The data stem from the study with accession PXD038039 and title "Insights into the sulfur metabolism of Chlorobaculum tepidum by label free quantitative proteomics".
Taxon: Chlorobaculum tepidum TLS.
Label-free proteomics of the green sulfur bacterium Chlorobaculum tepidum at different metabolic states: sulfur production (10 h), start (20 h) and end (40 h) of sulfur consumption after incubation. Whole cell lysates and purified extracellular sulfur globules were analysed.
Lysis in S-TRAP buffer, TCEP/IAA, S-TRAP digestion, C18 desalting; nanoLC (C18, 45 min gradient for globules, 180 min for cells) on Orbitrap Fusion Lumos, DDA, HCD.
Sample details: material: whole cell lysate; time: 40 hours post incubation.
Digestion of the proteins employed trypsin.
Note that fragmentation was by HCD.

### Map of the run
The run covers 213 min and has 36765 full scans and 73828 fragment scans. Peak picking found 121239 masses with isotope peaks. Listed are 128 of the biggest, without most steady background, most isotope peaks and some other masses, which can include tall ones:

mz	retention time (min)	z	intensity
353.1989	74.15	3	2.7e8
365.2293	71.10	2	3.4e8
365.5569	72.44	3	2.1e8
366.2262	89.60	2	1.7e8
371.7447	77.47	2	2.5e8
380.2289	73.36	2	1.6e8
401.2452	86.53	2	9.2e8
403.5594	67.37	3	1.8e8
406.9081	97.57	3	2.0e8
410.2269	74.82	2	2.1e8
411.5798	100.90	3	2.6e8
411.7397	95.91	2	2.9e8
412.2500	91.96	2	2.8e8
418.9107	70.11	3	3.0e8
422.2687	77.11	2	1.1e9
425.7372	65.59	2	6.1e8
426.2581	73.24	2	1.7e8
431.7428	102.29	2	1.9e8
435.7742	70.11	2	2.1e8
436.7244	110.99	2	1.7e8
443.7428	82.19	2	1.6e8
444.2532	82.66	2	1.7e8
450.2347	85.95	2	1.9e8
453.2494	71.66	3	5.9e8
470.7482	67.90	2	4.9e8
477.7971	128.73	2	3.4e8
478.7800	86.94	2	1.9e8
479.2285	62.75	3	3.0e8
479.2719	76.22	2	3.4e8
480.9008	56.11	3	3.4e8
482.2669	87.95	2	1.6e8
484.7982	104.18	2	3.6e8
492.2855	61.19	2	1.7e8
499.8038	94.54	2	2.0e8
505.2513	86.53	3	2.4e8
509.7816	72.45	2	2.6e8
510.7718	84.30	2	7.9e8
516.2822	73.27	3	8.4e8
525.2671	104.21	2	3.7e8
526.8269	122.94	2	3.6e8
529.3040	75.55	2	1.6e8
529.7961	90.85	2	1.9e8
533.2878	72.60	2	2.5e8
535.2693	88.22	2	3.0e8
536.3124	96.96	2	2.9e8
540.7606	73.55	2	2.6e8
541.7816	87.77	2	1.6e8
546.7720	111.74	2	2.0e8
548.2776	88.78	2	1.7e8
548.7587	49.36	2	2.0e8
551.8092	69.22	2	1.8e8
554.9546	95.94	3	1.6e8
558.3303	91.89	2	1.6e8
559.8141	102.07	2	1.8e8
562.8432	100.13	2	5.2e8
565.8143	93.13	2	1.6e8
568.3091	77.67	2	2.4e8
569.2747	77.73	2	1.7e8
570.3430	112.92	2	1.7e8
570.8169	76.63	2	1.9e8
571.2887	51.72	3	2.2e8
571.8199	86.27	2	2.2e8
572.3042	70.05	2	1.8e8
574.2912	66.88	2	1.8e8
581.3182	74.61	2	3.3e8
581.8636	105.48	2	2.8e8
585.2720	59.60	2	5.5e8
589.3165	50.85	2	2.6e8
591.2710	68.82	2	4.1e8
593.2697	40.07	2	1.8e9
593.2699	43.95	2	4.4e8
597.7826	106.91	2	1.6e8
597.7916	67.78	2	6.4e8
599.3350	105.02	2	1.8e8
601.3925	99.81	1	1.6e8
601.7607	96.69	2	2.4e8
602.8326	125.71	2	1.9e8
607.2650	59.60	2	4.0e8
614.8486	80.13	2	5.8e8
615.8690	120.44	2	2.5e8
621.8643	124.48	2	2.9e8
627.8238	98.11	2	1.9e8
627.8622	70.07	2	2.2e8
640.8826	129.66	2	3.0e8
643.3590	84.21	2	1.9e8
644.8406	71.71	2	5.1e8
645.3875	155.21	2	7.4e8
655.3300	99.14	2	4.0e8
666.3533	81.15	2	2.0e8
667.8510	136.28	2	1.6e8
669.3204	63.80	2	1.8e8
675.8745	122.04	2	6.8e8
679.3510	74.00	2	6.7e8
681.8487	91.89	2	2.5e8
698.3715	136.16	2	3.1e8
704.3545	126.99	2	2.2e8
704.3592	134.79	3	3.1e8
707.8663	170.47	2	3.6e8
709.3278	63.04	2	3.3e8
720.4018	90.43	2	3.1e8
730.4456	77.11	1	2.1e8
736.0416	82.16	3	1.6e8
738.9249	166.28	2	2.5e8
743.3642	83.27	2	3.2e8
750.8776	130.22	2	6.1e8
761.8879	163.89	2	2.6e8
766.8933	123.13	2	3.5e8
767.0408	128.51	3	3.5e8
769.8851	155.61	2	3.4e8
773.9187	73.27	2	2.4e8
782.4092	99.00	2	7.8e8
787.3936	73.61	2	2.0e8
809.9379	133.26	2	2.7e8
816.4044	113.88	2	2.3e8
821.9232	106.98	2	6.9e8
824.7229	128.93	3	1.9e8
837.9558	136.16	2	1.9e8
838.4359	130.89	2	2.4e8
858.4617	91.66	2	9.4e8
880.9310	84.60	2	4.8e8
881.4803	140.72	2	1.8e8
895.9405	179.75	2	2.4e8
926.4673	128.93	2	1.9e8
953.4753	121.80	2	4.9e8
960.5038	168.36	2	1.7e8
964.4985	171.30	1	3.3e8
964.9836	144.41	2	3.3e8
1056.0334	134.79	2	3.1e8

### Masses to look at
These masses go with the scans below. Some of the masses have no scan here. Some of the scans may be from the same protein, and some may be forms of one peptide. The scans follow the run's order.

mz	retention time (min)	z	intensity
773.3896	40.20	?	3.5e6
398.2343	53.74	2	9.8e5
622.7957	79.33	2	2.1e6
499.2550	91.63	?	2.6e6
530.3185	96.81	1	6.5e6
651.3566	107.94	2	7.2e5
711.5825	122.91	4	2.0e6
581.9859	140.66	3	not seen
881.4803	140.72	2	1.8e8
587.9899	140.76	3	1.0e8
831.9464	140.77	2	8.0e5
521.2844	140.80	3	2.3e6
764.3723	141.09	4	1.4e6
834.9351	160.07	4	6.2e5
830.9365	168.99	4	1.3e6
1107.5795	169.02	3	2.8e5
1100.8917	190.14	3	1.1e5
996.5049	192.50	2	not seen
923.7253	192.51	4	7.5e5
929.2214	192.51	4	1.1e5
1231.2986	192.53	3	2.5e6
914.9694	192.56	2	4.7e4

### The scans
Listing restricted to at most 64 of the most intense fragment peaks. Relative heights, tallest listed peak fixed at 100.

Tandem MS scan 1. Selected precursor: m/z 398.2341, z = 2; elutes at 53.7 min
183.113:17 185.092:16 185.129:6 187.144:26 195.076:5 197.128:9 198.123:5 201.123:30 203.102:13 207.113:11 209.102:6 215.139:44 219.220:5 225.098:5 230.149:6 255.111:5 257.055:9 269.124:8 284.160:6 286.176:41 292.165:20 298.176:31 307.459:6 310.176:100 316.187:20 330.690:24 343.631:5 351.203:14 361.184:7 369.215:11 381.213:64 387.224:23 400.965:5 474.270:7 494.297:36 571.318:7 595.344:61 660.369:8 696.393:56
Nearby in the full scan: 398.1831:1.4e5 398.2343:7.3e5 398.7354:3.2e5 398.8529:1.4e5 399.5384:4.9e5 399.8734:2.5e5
Peaks accounted for: y2 (310.176), y3 (381.213), y5 (595.344), y6 (696.393), internal-TL (215.139), internal-TLA (286.176), y4 (494.297), y5++ (298.176), b2 (201.123), internal-TL-CO (187.144), internal-TTLA (387.224), internal-TTL (316.187), y2-H2O (292.165), b2-H2O (183.113), internal-TT-H2O (185.092), internal-TT (203.102), internal-TL-H2O (197.128), b3-H2O (284.160), internal-LA (185.129)
Candidate sequences: {"VTTLAYK": 0.99}

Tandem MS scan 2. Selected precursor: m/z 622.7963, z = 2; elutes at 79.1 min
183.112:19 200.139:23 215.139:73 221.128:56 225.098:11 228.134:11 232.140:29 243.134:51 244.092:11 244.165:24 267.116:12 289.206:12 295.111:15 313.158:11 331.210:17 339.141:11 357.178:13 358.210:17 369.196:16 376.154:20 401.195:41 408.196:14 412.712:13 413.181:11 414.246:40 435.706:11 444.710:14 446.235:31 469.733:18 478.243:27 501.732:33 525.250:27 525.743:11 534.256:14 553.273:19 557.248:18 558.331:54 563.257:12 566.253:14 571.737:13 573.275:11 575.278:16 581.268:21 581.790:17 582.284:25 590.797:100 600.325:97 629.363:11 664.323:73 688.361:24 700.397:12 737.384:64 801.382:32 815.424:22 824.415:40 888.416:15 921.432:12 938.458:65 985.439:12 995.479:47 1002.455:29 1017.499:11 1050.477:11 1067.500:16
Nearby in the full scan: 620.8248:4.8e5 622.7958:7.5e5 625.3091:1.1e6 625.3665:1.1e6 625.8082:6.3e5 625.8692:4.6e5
Peaks accounted for: p-CH4SO++ (590.797), y5-CH4SO (600.325), a2 (215.139), y5 (664.323), y8-CH4SO (938.458), y6-CH4SO (737.384), b2 (243.134), y6++ (401.195), y7-CH4SO (824.415), y4-CH4SO (414.246), y8++ (501.732), y6 (801.382), y8 (1002.455), y2 (232.140), y4 (478.243), b5 (581.268), a5 (553.273), y9-H2O++ (557.248), y8-CH4SO++ (469.733), y3 (331.210), y6-CH4SO++ (369.196), y9-CH4SO (1067.500), y7 (888.416), y9++ (566.253), y7++ (444.710), y9-CH4SO++ (534.256), y7-CH4SO++ (412.712), b3 (357.178), b5-H2O (563.257), y8-NH3 (985.439), y7-H2O++ (435.706), internal-NSH (339.141)
Candidate sequences: {"LENSHWM(ox)VGR": 0.99}

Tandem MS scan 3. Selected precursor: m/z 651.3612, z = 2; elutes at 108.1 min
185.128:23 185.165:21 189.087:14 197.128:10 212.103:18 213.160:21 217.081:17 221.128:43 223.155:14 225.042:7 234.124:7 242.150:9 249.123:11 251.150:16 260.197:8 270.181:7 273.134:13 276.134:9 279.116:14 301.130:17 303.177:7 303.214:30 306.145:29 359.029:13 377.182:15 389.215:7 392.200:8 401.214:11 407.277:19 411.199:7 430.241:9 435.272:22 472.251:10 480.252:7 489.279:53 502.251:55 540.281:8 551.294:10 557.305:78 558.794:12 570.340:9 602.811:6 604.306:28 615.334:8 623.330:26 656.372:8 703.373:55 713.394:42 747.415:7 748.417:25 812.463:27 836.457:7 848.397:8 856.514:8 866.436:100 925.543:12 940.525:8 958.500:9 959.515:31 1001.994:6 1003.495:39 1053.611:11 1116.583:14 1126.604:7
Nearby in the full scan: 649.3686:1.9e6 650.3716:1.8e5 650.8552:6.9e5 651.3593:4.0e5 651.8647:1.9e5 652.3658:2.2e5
Peaks accounted for: y6 (557.305), a2 (221.128), y8 (713.394), b3 (306.145), y9 (812.463), b4 (377.182), y10 (925.543), b2 (249.123), y12 (1053.611), b5-H2O (472.251), internal-GAL (242.150), internal-FGA (276.134), y7 (656.372), y6-NH3 (540.281), y4 (389.215), internal-PAGNA (411.199), internal-LVG (270.181)
Candidate sequences: {"TFGALVGVPAGNAK": 0.99}

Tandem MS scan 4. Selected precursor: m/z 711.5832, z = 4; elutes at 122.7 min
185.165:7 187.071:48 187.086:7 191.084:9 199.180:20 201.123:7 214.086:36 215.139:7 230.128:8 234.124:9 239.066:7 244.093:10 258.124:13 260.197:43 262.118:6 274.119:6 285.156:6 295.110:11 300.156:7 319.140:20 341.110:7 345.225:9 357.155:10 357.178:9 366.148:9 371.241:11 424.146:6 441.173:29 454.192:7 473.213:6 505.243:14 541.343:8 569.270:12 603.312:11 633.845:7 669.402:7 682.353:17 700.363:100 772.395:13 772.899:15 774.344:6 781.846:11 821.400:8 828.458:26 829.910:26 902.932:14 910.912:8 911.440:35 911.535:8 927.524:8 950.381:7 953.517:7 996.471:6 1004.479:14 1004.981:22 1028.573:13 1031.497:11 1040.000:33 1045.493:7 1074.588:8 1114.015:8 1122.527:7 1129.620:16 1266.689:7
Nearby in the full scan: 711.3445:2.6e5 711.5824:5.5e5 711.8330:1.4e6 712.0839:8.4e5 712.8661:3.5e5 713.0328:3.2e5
Peaks accounted for: y7 (700.363), b2 (187.071), y2 (260.197), y16++ (911.440), y18++ (1040.000), internal-PGGND (441.173), y15++ (829.910), y8 (828.458), y17++ iso1 (1004.981), internal-GNF (319.140), y7-H2O (682.353), y11 (1129.620), y14++ iso1 (772.899), y16-NH3++ (902.932), y17++ (1004.479), y10 (1028.573), internal-AW (258.124), y14++ (772.395), y6 (603.312), y18-NH3++ (1031.497), internal-FM(ox) (295.110), b4 (357.178), internal-FM(ox)A (366.148), internal-NF-CO (234.124), internal-AW-CO (230.128), y15-NH3++ (821.400), y9 (927.524), internal-TV (201.123), y12++ (633.845), b3 (300.156), b16-NH3++ (950.381), b5-NH3 (454.192), y12 (1266.689), internal-IGN (285.156), internal-NF (262.118)
Candidate sequences: {"GEIGNFM(ox)AWYDYNHTTVKPGGNDIK": 0.99}

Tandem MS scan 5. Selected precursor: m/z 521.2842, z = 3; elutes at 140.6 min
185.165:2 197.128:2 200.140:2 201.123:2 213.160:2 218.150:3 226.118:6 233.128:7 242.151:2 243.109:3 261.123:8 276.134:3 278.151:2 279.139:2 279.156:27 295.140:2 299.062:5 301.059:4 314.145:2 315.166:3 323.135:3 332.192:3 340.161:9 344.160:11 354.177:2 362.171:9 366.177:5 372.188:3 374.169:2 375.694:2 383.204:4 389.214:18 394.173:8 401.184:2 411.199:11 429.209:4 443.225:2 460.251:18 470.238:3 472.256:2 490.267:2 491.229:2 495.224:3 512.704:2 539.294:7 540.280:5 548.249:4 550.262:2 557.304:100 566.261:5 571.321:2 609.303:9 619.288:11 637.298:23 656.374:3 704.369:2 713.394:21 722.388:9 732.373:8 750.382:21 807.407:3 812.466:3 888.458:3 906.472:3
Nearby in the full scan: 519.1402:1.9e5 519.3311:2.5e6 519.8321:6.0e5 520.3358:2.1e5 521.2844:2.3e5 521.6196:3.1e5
Compared with scan 3, the neutral mass is about 260.12 Da heavier. The peaks in common include scan 3's y4, y6, y7, y8 and y9. Moved by the same mass: that scan's b3 to 566.261 (b5 here), b4 to 637.298 (b6 here).
Peaks accounted for: y6 (557.304), y6++ (279.156), b6 (637.298), b7 (750.382), y8 (713.394), y5 (460.251), y4 (389.214), b3-H2O (344.160), internal-PAGNA (411.199), b6-H2O (619.288), a7 (722.388), b3 (362.171), internal-PAGN (340.161), a6 (609.303), b2 (261.123), b7-H2O (732.373), a2 (233.128), internal-PAG (226.118), y6-NH3 (540.280), b5 (566.261), b5-H2O (548.249), internal-FGA (276.134), y3 (332.192), internal-AGN (243.109), y2 (218.150), y9 (812.466), b9 (906.472), y3-NH3 (315.166), y7 (656.374), y4-NH3 (372.188), b9-H2O (888.458), b4-H2O (491.229), internal-LV-CO (185.165), internal-GAL (242.151), y2-NH3 (201.123), internal-VP (197.128), y5-NH3 (443.225), internal-LV (213.160), internal-AGNA (314.145), y2-H2O (200.140)
Candidate sequences: {"PYTFGALVGVPAGNAK": 0.99}

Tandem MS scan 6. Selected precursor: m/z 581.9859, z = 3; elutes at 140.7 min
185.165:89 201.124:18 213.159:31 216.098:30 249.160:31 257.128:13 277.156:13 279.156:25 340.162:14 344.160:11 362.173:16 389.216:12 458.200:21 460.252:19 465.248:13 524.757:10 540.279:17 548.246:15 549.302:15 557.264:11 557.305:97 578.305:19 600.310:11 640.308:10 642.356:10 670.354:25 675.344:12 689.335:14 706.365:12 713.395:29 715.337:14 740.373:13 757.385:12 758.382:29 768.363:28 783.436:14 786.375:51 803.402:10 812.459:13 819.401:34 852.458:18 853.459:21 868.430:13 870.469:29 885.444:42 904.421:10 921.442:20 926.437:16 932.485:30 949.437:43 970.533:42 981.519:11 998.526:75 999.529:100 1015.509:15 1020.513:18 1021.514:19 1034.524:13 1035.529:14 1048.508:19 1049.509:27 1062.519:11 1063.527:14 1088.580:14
Relative to scan 5, this peptide measures about 182.11 Da heavier. Recurring here: that scan's y4, y5, y6, y6++, y8 and y9. Shifted by that mass: scan 5's b6 to 819.401 (b8 here), b7 to 932.485 (b9 here), b9 to 1088.580 (b11 here).
Peaks accounted for: y6 (557.305), b8 (819.401), b9 (932.485), y8 (713.395), y6++ (279.156), y5 (460.252), b2 (201.124), y6-NH3 (540.279), internal-TPY (362.173), internal-PAGN (340.162), b11 (1088.580), y9 (812.459), y4 (389.216), internal-PYT(-h2o) (344.160), y14++ (642.356)
Candidate sequences: {"VTPYT(-h2o)FGALVGVPAGNAK": 0.75, "VT(-h2o)PYTFGALVGVPAGNAK": 0.05, "another sequence or form": 0.20}
The site of the modification is ambiguous.

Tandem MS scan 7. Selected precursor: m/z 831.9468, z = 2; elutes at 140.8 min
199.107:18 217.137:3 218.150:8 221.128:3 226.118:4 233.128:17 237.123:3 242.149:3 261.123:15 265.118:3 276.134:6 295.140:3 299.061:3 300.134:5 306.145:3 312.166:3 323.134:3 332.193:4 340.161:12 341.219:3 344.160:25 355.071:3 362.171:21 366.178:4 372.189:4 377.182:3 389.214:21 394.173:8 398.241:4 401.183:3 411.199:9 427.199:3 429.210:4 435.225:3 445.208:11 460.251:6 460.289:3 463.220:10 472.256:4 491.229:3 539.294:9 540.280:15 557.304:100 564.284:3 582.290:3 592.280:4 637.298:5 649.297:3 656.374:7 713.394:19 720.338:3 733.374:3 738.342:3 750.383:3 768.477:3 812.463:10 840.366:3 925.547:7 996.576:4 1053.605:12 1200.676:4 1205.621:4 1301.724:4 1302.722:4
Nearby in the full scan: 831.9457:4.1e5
Compared with scan 5, the neutral mass is about 101.05 Da heavier. The two peak together, so the shorter may have broken off the longer in the ion source. Recurring here: that scan's y2, y3, y4, y5, y6, y7, y8 and y9. Shifted by that mass: that scan's b2 to 362.171 (b3 here), b3 to 463.220 (b4 here), b6 to 738.342 (b7 here).
Peaks accounted for: y6 (557.304), b3-H2O (344.160), b3 (362.171), y4 (389.214), y8 (713.394), b2 (199.107), internal-PY-CO (233.128), internal-PY (261.123), y6-NH3 (540.280), internal-PAGN (340.161), y12 (1053.605), b4-H2O (445.208), b4 (463.220), y9 (812.463), internal-PAGNA (411.199), y2 (218.150), y10 (925.547), y7 (656.374), y5 (460.251), internal-FGA (276.134), internal-PYTFGA (637.298), y3 (332.193), b5-H2O (592.280), internal-PAG (226.118), y14 iso1 (1302.722), y13 (1200.676), y11 (996.576), y4-NH3 (372.189), y14 (1301.724), b7-H2O (720.338), internal-YT (265.118), b6-H2O (649.297), internal-TFGA (377.182), internal-GAL (242.149), b7 (738.342), internal-TFG (306.145), internal-YT-CO (237.123), a4 (435.225), internal-GALV (341.219)
Candidate sequences: {"TPYTFGALVGVPAGNAK": 0.99}

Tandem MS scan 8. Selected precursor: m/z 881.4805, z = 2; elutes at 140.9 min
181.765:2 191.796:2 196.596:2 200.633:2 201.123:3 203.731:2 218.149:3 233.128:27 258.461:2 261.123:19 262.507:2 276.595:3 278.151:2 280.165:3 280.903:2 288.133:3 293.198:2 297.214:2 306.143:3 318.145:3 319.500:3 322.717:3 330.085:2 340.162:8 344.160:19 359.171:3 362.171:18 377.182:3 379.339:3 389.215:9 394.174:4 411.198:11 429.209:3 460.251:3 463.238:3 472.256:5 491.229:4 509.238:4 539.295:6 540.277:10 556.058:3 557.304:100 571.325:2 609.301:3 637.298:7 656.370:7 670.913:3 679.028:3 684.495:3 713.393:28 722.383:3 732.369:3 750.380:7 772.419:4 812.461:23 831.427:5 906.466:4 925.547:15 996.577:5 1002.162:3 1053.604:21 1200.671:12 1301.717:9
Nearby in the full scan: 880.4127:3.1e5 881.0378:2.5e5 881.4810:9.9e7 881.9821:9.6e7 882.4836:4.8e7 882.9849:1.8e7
Against scan 7, the neutral mass is about 99.07 Da heavier. The peaks in common include that scan's y7, y8, y9, y10, y11, y12, y13 and y14.
Peaks accounted for: y6 (557.304), y8 (713.393), internal-PY-CO (233.128), y9 (812.461), y12 (1053.604), internal-TPY-H2O (344.160), internal-PY (261.123), internal-TPY (362.171), y10 (925.547), y13 (1200.671), internal-PAGNA (411.198), y6-NH3 (540.277), y14 (1301.717), y4 (389.215), internal-PAGN (340.162), y7 (656.370), internal-PYTFGA (637.298), y11 (996.577), internal-PYTF (509.238), y16-H2O++ (772.419), internal-TFGA (377.182), y5 (460.251), internal-TFG-H2O (288.133), b2 (201.123), b3-H2O (280.165), internal-TFG (306.143), y2 (218.149)
Candidate sequences: {"VTPYTFGALVGVPAGNAK": 0.99}

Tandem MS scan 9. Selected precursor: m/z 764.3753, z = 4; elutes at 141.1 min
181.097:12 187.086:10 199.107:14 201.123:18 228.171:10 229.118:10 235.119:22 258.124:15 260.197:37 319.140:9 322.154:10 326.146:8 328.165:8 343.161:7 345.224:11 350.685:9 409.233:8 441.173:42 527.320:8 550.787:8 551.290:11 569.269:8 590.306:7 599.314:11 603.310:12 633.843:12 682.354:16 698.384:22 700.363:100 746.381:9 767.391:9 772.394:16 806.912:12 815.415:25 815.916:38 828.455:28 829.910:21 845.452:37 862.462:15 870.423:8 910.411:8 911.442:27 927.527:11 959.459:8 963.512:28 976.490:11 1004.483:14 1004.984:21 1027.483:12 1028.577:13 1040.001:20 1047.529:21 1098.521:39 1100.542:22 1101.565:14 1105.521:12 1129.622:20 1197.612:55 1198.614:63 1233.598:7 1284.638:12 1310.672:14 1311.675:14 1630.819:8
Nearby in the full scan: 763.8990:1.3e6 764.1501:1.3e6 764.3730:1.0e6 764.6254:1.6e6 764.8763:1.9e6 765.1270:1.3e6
Relative to scan 4, the neutral mass is about 211.17 Da heavier. The peaks in common include that scan's y10, y11, y12++, y14++, y15++, y16++, y17++ and y18++.
Peaks accounted for: y7 (700.363), internal-PGGND (441.173), b8 (845.452), y2 (260.197), y8 (828.455), y16++ (911.442), b7 (698.384), b10 (1047.529), y15++ (829.910), y17++ iso1 (1004.984), y18++ (1040.001), y11 (1129.622), internal-TV (201.123), y7-H2O (682.354), y14++ (772.394), internal-AW (258.124), y17++ (1004.483), b4-NH3++ (199.107), y10 (1028.577), y19++ (1105.521), y12++ (633.843), y6 (603.310), b9 (976.490), y9 (927.527), b2 (228.171), internal-DI (229.118), internal-GNF (319.140), y7++ (350.685), internal-PGGN (326.146), b9-NH3 (959.459), b5 (527.320), b11 (1233.598), internal-NDI (343.161)
Candidate sequences: {"VKGEIGNFMAWYDYNHTTVKPGGNDIK": 0.99}

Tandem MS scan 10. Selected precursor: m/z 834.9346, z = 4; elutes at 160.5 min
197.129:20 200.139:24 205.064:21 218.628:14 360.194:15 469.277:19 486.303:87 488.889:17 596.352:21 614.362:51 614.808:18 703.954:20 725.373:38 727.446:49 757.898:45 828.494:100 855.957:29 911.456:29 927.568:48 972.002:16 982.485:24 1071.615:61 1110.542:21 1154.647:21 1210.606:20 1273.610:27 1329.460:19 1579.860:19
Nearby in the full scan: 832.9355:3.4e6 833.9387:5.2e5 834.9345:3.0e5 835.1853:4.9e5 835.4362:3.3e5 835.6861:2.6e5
Peaks accounted for: y7 (828.494), y4 (486.303), y10 (1071.615), y5 (614.362), y6 (727.446), y8 (927.568), b12++ (757.898), b6 (725.373), b7 (911.456), b14++ (855.957), b10 (1273.610), a2 (200.139), b8 (982.485), y5-H2O (596.352), y11-CH4SO (1154.647), b9 (1110.542), internal-M(ox)G (205.064), internal-PV (197.129), y4-NH3 (469.277), b16-H2O++ (972.002), internal-PVY (360.194)
Candidate sequences: {"LNNHFVWAQYKIPVYSSAM(ox)GSVTLQPTLR": 0.90}

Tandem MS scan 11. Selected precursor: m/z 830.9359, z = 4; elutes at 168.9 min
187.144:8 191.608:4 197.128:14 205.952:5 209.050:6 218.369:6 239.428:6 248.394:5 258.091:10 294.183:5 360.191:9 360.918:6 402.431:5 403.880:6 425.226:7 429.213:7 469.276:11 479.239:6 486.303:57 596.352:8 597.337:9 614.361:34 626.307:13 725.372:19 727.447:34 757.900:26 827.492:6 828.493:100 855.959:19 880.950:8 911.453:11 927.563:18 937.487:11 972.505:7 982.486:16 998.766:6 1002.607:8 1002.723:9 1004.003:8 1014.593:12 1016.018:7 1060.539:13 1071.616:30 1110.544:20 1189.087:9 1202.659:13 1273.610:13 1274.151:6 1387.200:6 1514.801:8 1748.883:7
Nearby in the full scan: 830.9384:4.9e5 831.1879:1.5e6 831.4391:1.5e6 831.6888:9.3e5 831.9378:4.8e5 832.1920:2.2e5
Relative to scan 10, the neutral mass is about 15.99 Da lighter. Shared peaks include scan 10's b12++, b14++, y4, y5, y6, y7, y8 and y10.
Peaks accounted for: y7 (828.493), y4 (486.303), y6 (727.447), y5 (614.361), y10 (1071.616), b12++ (757.900), b9 (1110.544), b14++ (855.959), b6 (725.372), y8 (927.563), b8 (982.486), internal-PV (197.128), b10 (1273.610), y11 (1202.659), b5 (626.307), y9 (1014.593), b7 (911.453), b15++ (937.487), y4-NH3 (469.276), b21-NH3++ (1189.087), y5-NH3 (597.337), internal-PVY (360.191), b12 (1514.801), y5-H2O (596.352), b17-NH3++ (1016.018), b4 (479.239)
Candidate sequences: {"LNNHFVWAQYKIPVYSSAMGSVTLQPTLR": 0.99}

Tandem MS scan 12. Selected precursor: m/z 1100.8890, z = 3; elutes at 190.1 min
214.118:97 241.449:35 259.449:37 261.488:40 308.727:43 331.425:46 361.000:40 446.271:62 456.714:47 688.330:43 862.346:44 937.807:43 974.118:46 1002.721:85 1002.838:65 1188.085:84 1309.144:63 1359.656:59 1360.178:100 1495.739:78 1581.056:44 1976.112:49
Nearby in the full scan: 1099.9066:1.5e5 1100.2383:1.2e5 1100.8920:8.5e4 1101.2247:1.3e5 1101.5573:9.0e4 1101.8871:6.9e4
Peaks accounted for: b2 (214.118), y20++ (1188.085), y22++ (1309.144), y4 (446.271), y23++ (1359.656)
Candidate sequences: {"VNVGNVTLEPQFLSVLTNSDIWYQDITGR with a sodium ion in place of a proton (+21.982 Da); the site is not settled": 0.40, "another sequence or form": 0.60}

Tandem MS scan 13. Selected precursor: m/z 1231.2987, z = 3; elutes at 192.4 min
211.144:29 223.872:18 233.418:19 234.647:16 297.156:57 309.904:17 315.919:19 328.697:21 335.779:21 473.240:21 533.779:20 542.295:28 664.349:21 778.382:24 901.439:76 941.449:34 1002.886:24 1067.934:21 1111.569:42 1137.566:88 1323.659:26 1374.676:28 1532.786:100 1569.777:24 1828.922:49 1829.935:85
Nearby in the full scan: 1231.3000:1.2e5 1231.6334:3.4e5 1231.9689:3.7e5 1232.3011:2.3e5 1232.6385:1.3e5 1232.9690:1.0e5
Peaks accounted for: y13 (1532.786), y9 (1137.566), y16 iso1 (1829.935), b8 (901.439), internal-PAQ (297.156), y16 (1828.922), b10 (1111.569), y7 (941.449), b2 (211.144), y6 (778.382), b14-H2O (1569.777), internal-PIFD (473.240), y5 (664.349)
Candidate sequences: {"LPLNSFDNPIFDLTLYPAQPLANPVYNINFDR": 0.90}

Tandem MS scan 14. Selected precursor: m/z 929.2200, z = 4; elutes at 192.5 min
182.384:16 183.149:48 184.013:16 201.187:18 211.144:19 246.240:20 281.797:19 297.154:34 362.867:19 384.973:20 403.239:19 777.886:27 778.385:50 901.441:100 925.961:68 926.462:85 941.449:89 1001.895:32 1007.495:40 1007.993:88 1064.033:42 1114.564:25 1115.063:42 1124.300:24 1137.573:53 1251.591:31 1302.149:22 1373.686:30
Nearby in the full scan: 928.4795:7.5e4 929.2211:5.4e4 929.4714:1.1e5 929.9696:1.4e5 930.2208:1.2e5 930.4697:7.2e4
Peaks accounted for: nothing assigned
Candidate sequences: none found

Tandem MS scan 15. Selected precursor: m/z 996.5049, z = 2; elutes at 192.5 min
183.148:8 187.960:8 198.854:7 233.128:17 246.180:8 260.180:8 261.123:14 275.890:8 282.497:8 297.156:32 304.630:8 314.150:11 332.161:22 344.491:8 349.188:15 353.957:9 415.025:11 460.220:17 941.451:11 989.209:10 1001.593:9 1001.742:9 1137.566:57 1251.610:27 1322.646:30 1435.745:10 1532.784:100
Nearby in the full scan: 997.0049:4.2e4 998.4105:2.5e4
Compared with scan 13, the neutral mass is about 1699.88 Da lighter. Shared peaks include scan 13's y7, y9 and y13.
Peaks accounted for: y13 (1532.784), y9 (1137.566), internal-PAQ (297.156), y11 (1322.646), y10 (1251.610), b3 (332.161), b4 (460.220), a2 (233.128), b2 (261.123), b3-H2O (314.150), y7 (941.451), y12 (1435.745)
Candidate sequences: {"YPAQPLANPVYNINFDR": 0.99}

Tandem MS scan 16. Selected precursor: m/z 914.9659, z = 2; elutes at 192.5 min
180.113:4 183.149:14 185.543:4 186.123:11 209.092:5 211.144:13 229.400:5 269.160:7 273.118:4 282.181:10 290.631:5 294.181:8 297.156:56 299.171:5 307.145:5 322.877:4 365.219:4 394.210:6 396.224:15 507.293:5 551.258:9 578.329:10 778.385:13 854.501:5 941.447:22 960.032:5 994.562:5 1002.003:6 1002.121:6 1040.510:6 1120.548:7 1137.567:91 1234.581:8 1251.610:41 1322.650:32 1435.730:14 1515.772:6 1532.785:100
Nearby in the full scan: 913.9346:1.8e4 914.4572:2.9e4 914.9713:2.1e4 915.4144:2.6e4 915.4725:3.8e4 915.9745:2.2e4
Compared with scan 15, this peptide measures about 163.08 Da lighter. Shared peaks include scan 15's y7, y9, y10, y11, y12 and y13.
Peaks accounted for: y13 (1532.785), y9 (1137.567), b3 (297.156), y10 (1251.610), y11 (1322.650), y7 (941.447), internal-PLAN (396.224), y12 (1435.730), internal-PL-CO (183.149), y6 (778.385), internal-PL (211.144), internal-PLA (282.181), b6 (578.329), y4 (551.258), y10-NH3 (1234.581), a3 (269.160), y9-NH3 (1120.548), b4 (394.210), y8 (1040.510), y13-NH3 (1515.772), internal-LAN (299.171), b5 (507.293), y2-NH3 (273.118)
Candidate sequences: {"PAQPLANPVYNINFDR": 0.90}

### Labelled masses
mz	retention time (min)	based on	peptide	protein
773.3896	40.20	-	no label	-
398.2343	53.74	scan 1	VTTLAYK	Uncharacterized protein (Q8KBI3)
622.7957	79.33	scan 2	LENSHWM(ox)VGR	Uncharacterized protein (Q8KBI3)
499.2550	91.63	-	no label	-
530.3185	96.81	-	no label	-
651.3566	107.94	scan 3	TFGALVGVPAGNAK	Uncharacterized protein (Q8KBI3)
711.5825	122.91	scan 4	GEIGNFM(ox)AWYDYNHTTVKPGGNDIK	Uncharacterized protein (Q8KBI3)
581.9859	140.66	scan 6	VTPYT(-h2o)FGALVGVPAGNAK (site uncertain)	Uncharacterized protein (Q8KBI3)
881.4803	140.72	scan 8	VTPYTFGALVGVPAGNAK	Uncharacterized protein (Q8KBI3)
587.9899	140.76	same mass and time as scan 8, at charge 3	VTPYTFGALVGVPAGNAK	Uncharacterized protein (Q8KBI3)
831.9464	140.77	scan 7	TPYTFGALVGVPAGNAK	Uncharacterized protein (Q8KBI3)
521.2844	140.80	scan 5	PYTFGALVGVPAGNAK	Uncharacterized protein (Q8KBI3)
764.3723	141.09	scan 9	VKGEIGNFMAWYDYNHTTVKPGGNDIK	Uncharacterized protein (Q8KBI3)
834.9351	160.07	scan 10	LNNHFVWAQYKIPVYSSAM(ox)GSVTLQPTLR	Uncharacterized protein (Q8KBI3)
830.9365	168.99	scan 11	LNNHFVWAQYKIPVYSSAMGSVTLQPTLR	Uncharacterized protein (Q8KBI3)
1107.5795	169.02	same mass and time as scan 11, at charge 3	LNNHFVWAQYKIPVYSSAMGSVTLQPTLR	Uncharacterized protein (Q8KBI3)
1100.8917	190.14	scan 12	VNVGNVTLEPQFLSVLTNSDIWYQDITGR + a sodium ion in place of a proton (+21.982 Da) (site open) (only a guess)	Uncharacterized protein (Q8KBI3), if the peptide is right
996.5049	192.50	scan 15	YPAQPLANPVYNINFDR	Uncharacterized protein (Q8KBI3)
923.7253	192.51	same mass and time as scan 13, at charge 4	LPLNSFDNPIFDLTLYPAQPLANPVYNINFDR	Uncharacterized protein (Q8KBI3)
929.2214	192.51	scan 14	no label	-
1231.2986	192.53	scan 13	LPLNSFDNPIFDLTLYPAQPLANPVYNINFDR	Uncharacterized protein (Q8KBI3)
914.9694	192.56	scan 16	PAQPLANPVYNINFDR	Uncharacterized protein (Q8KBI3)

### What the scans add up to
- Scans 1, 2, 3, 4, 5, 6, 7, 8, 9, 10, 11, 13, 15 and 16: 12 peptides of Uncharacterized protein (CT1804, Q8KBI3). These scans cover residues 129-170, 249-273 and 303-358 of its 386 residues. Scan 12 may belong here too.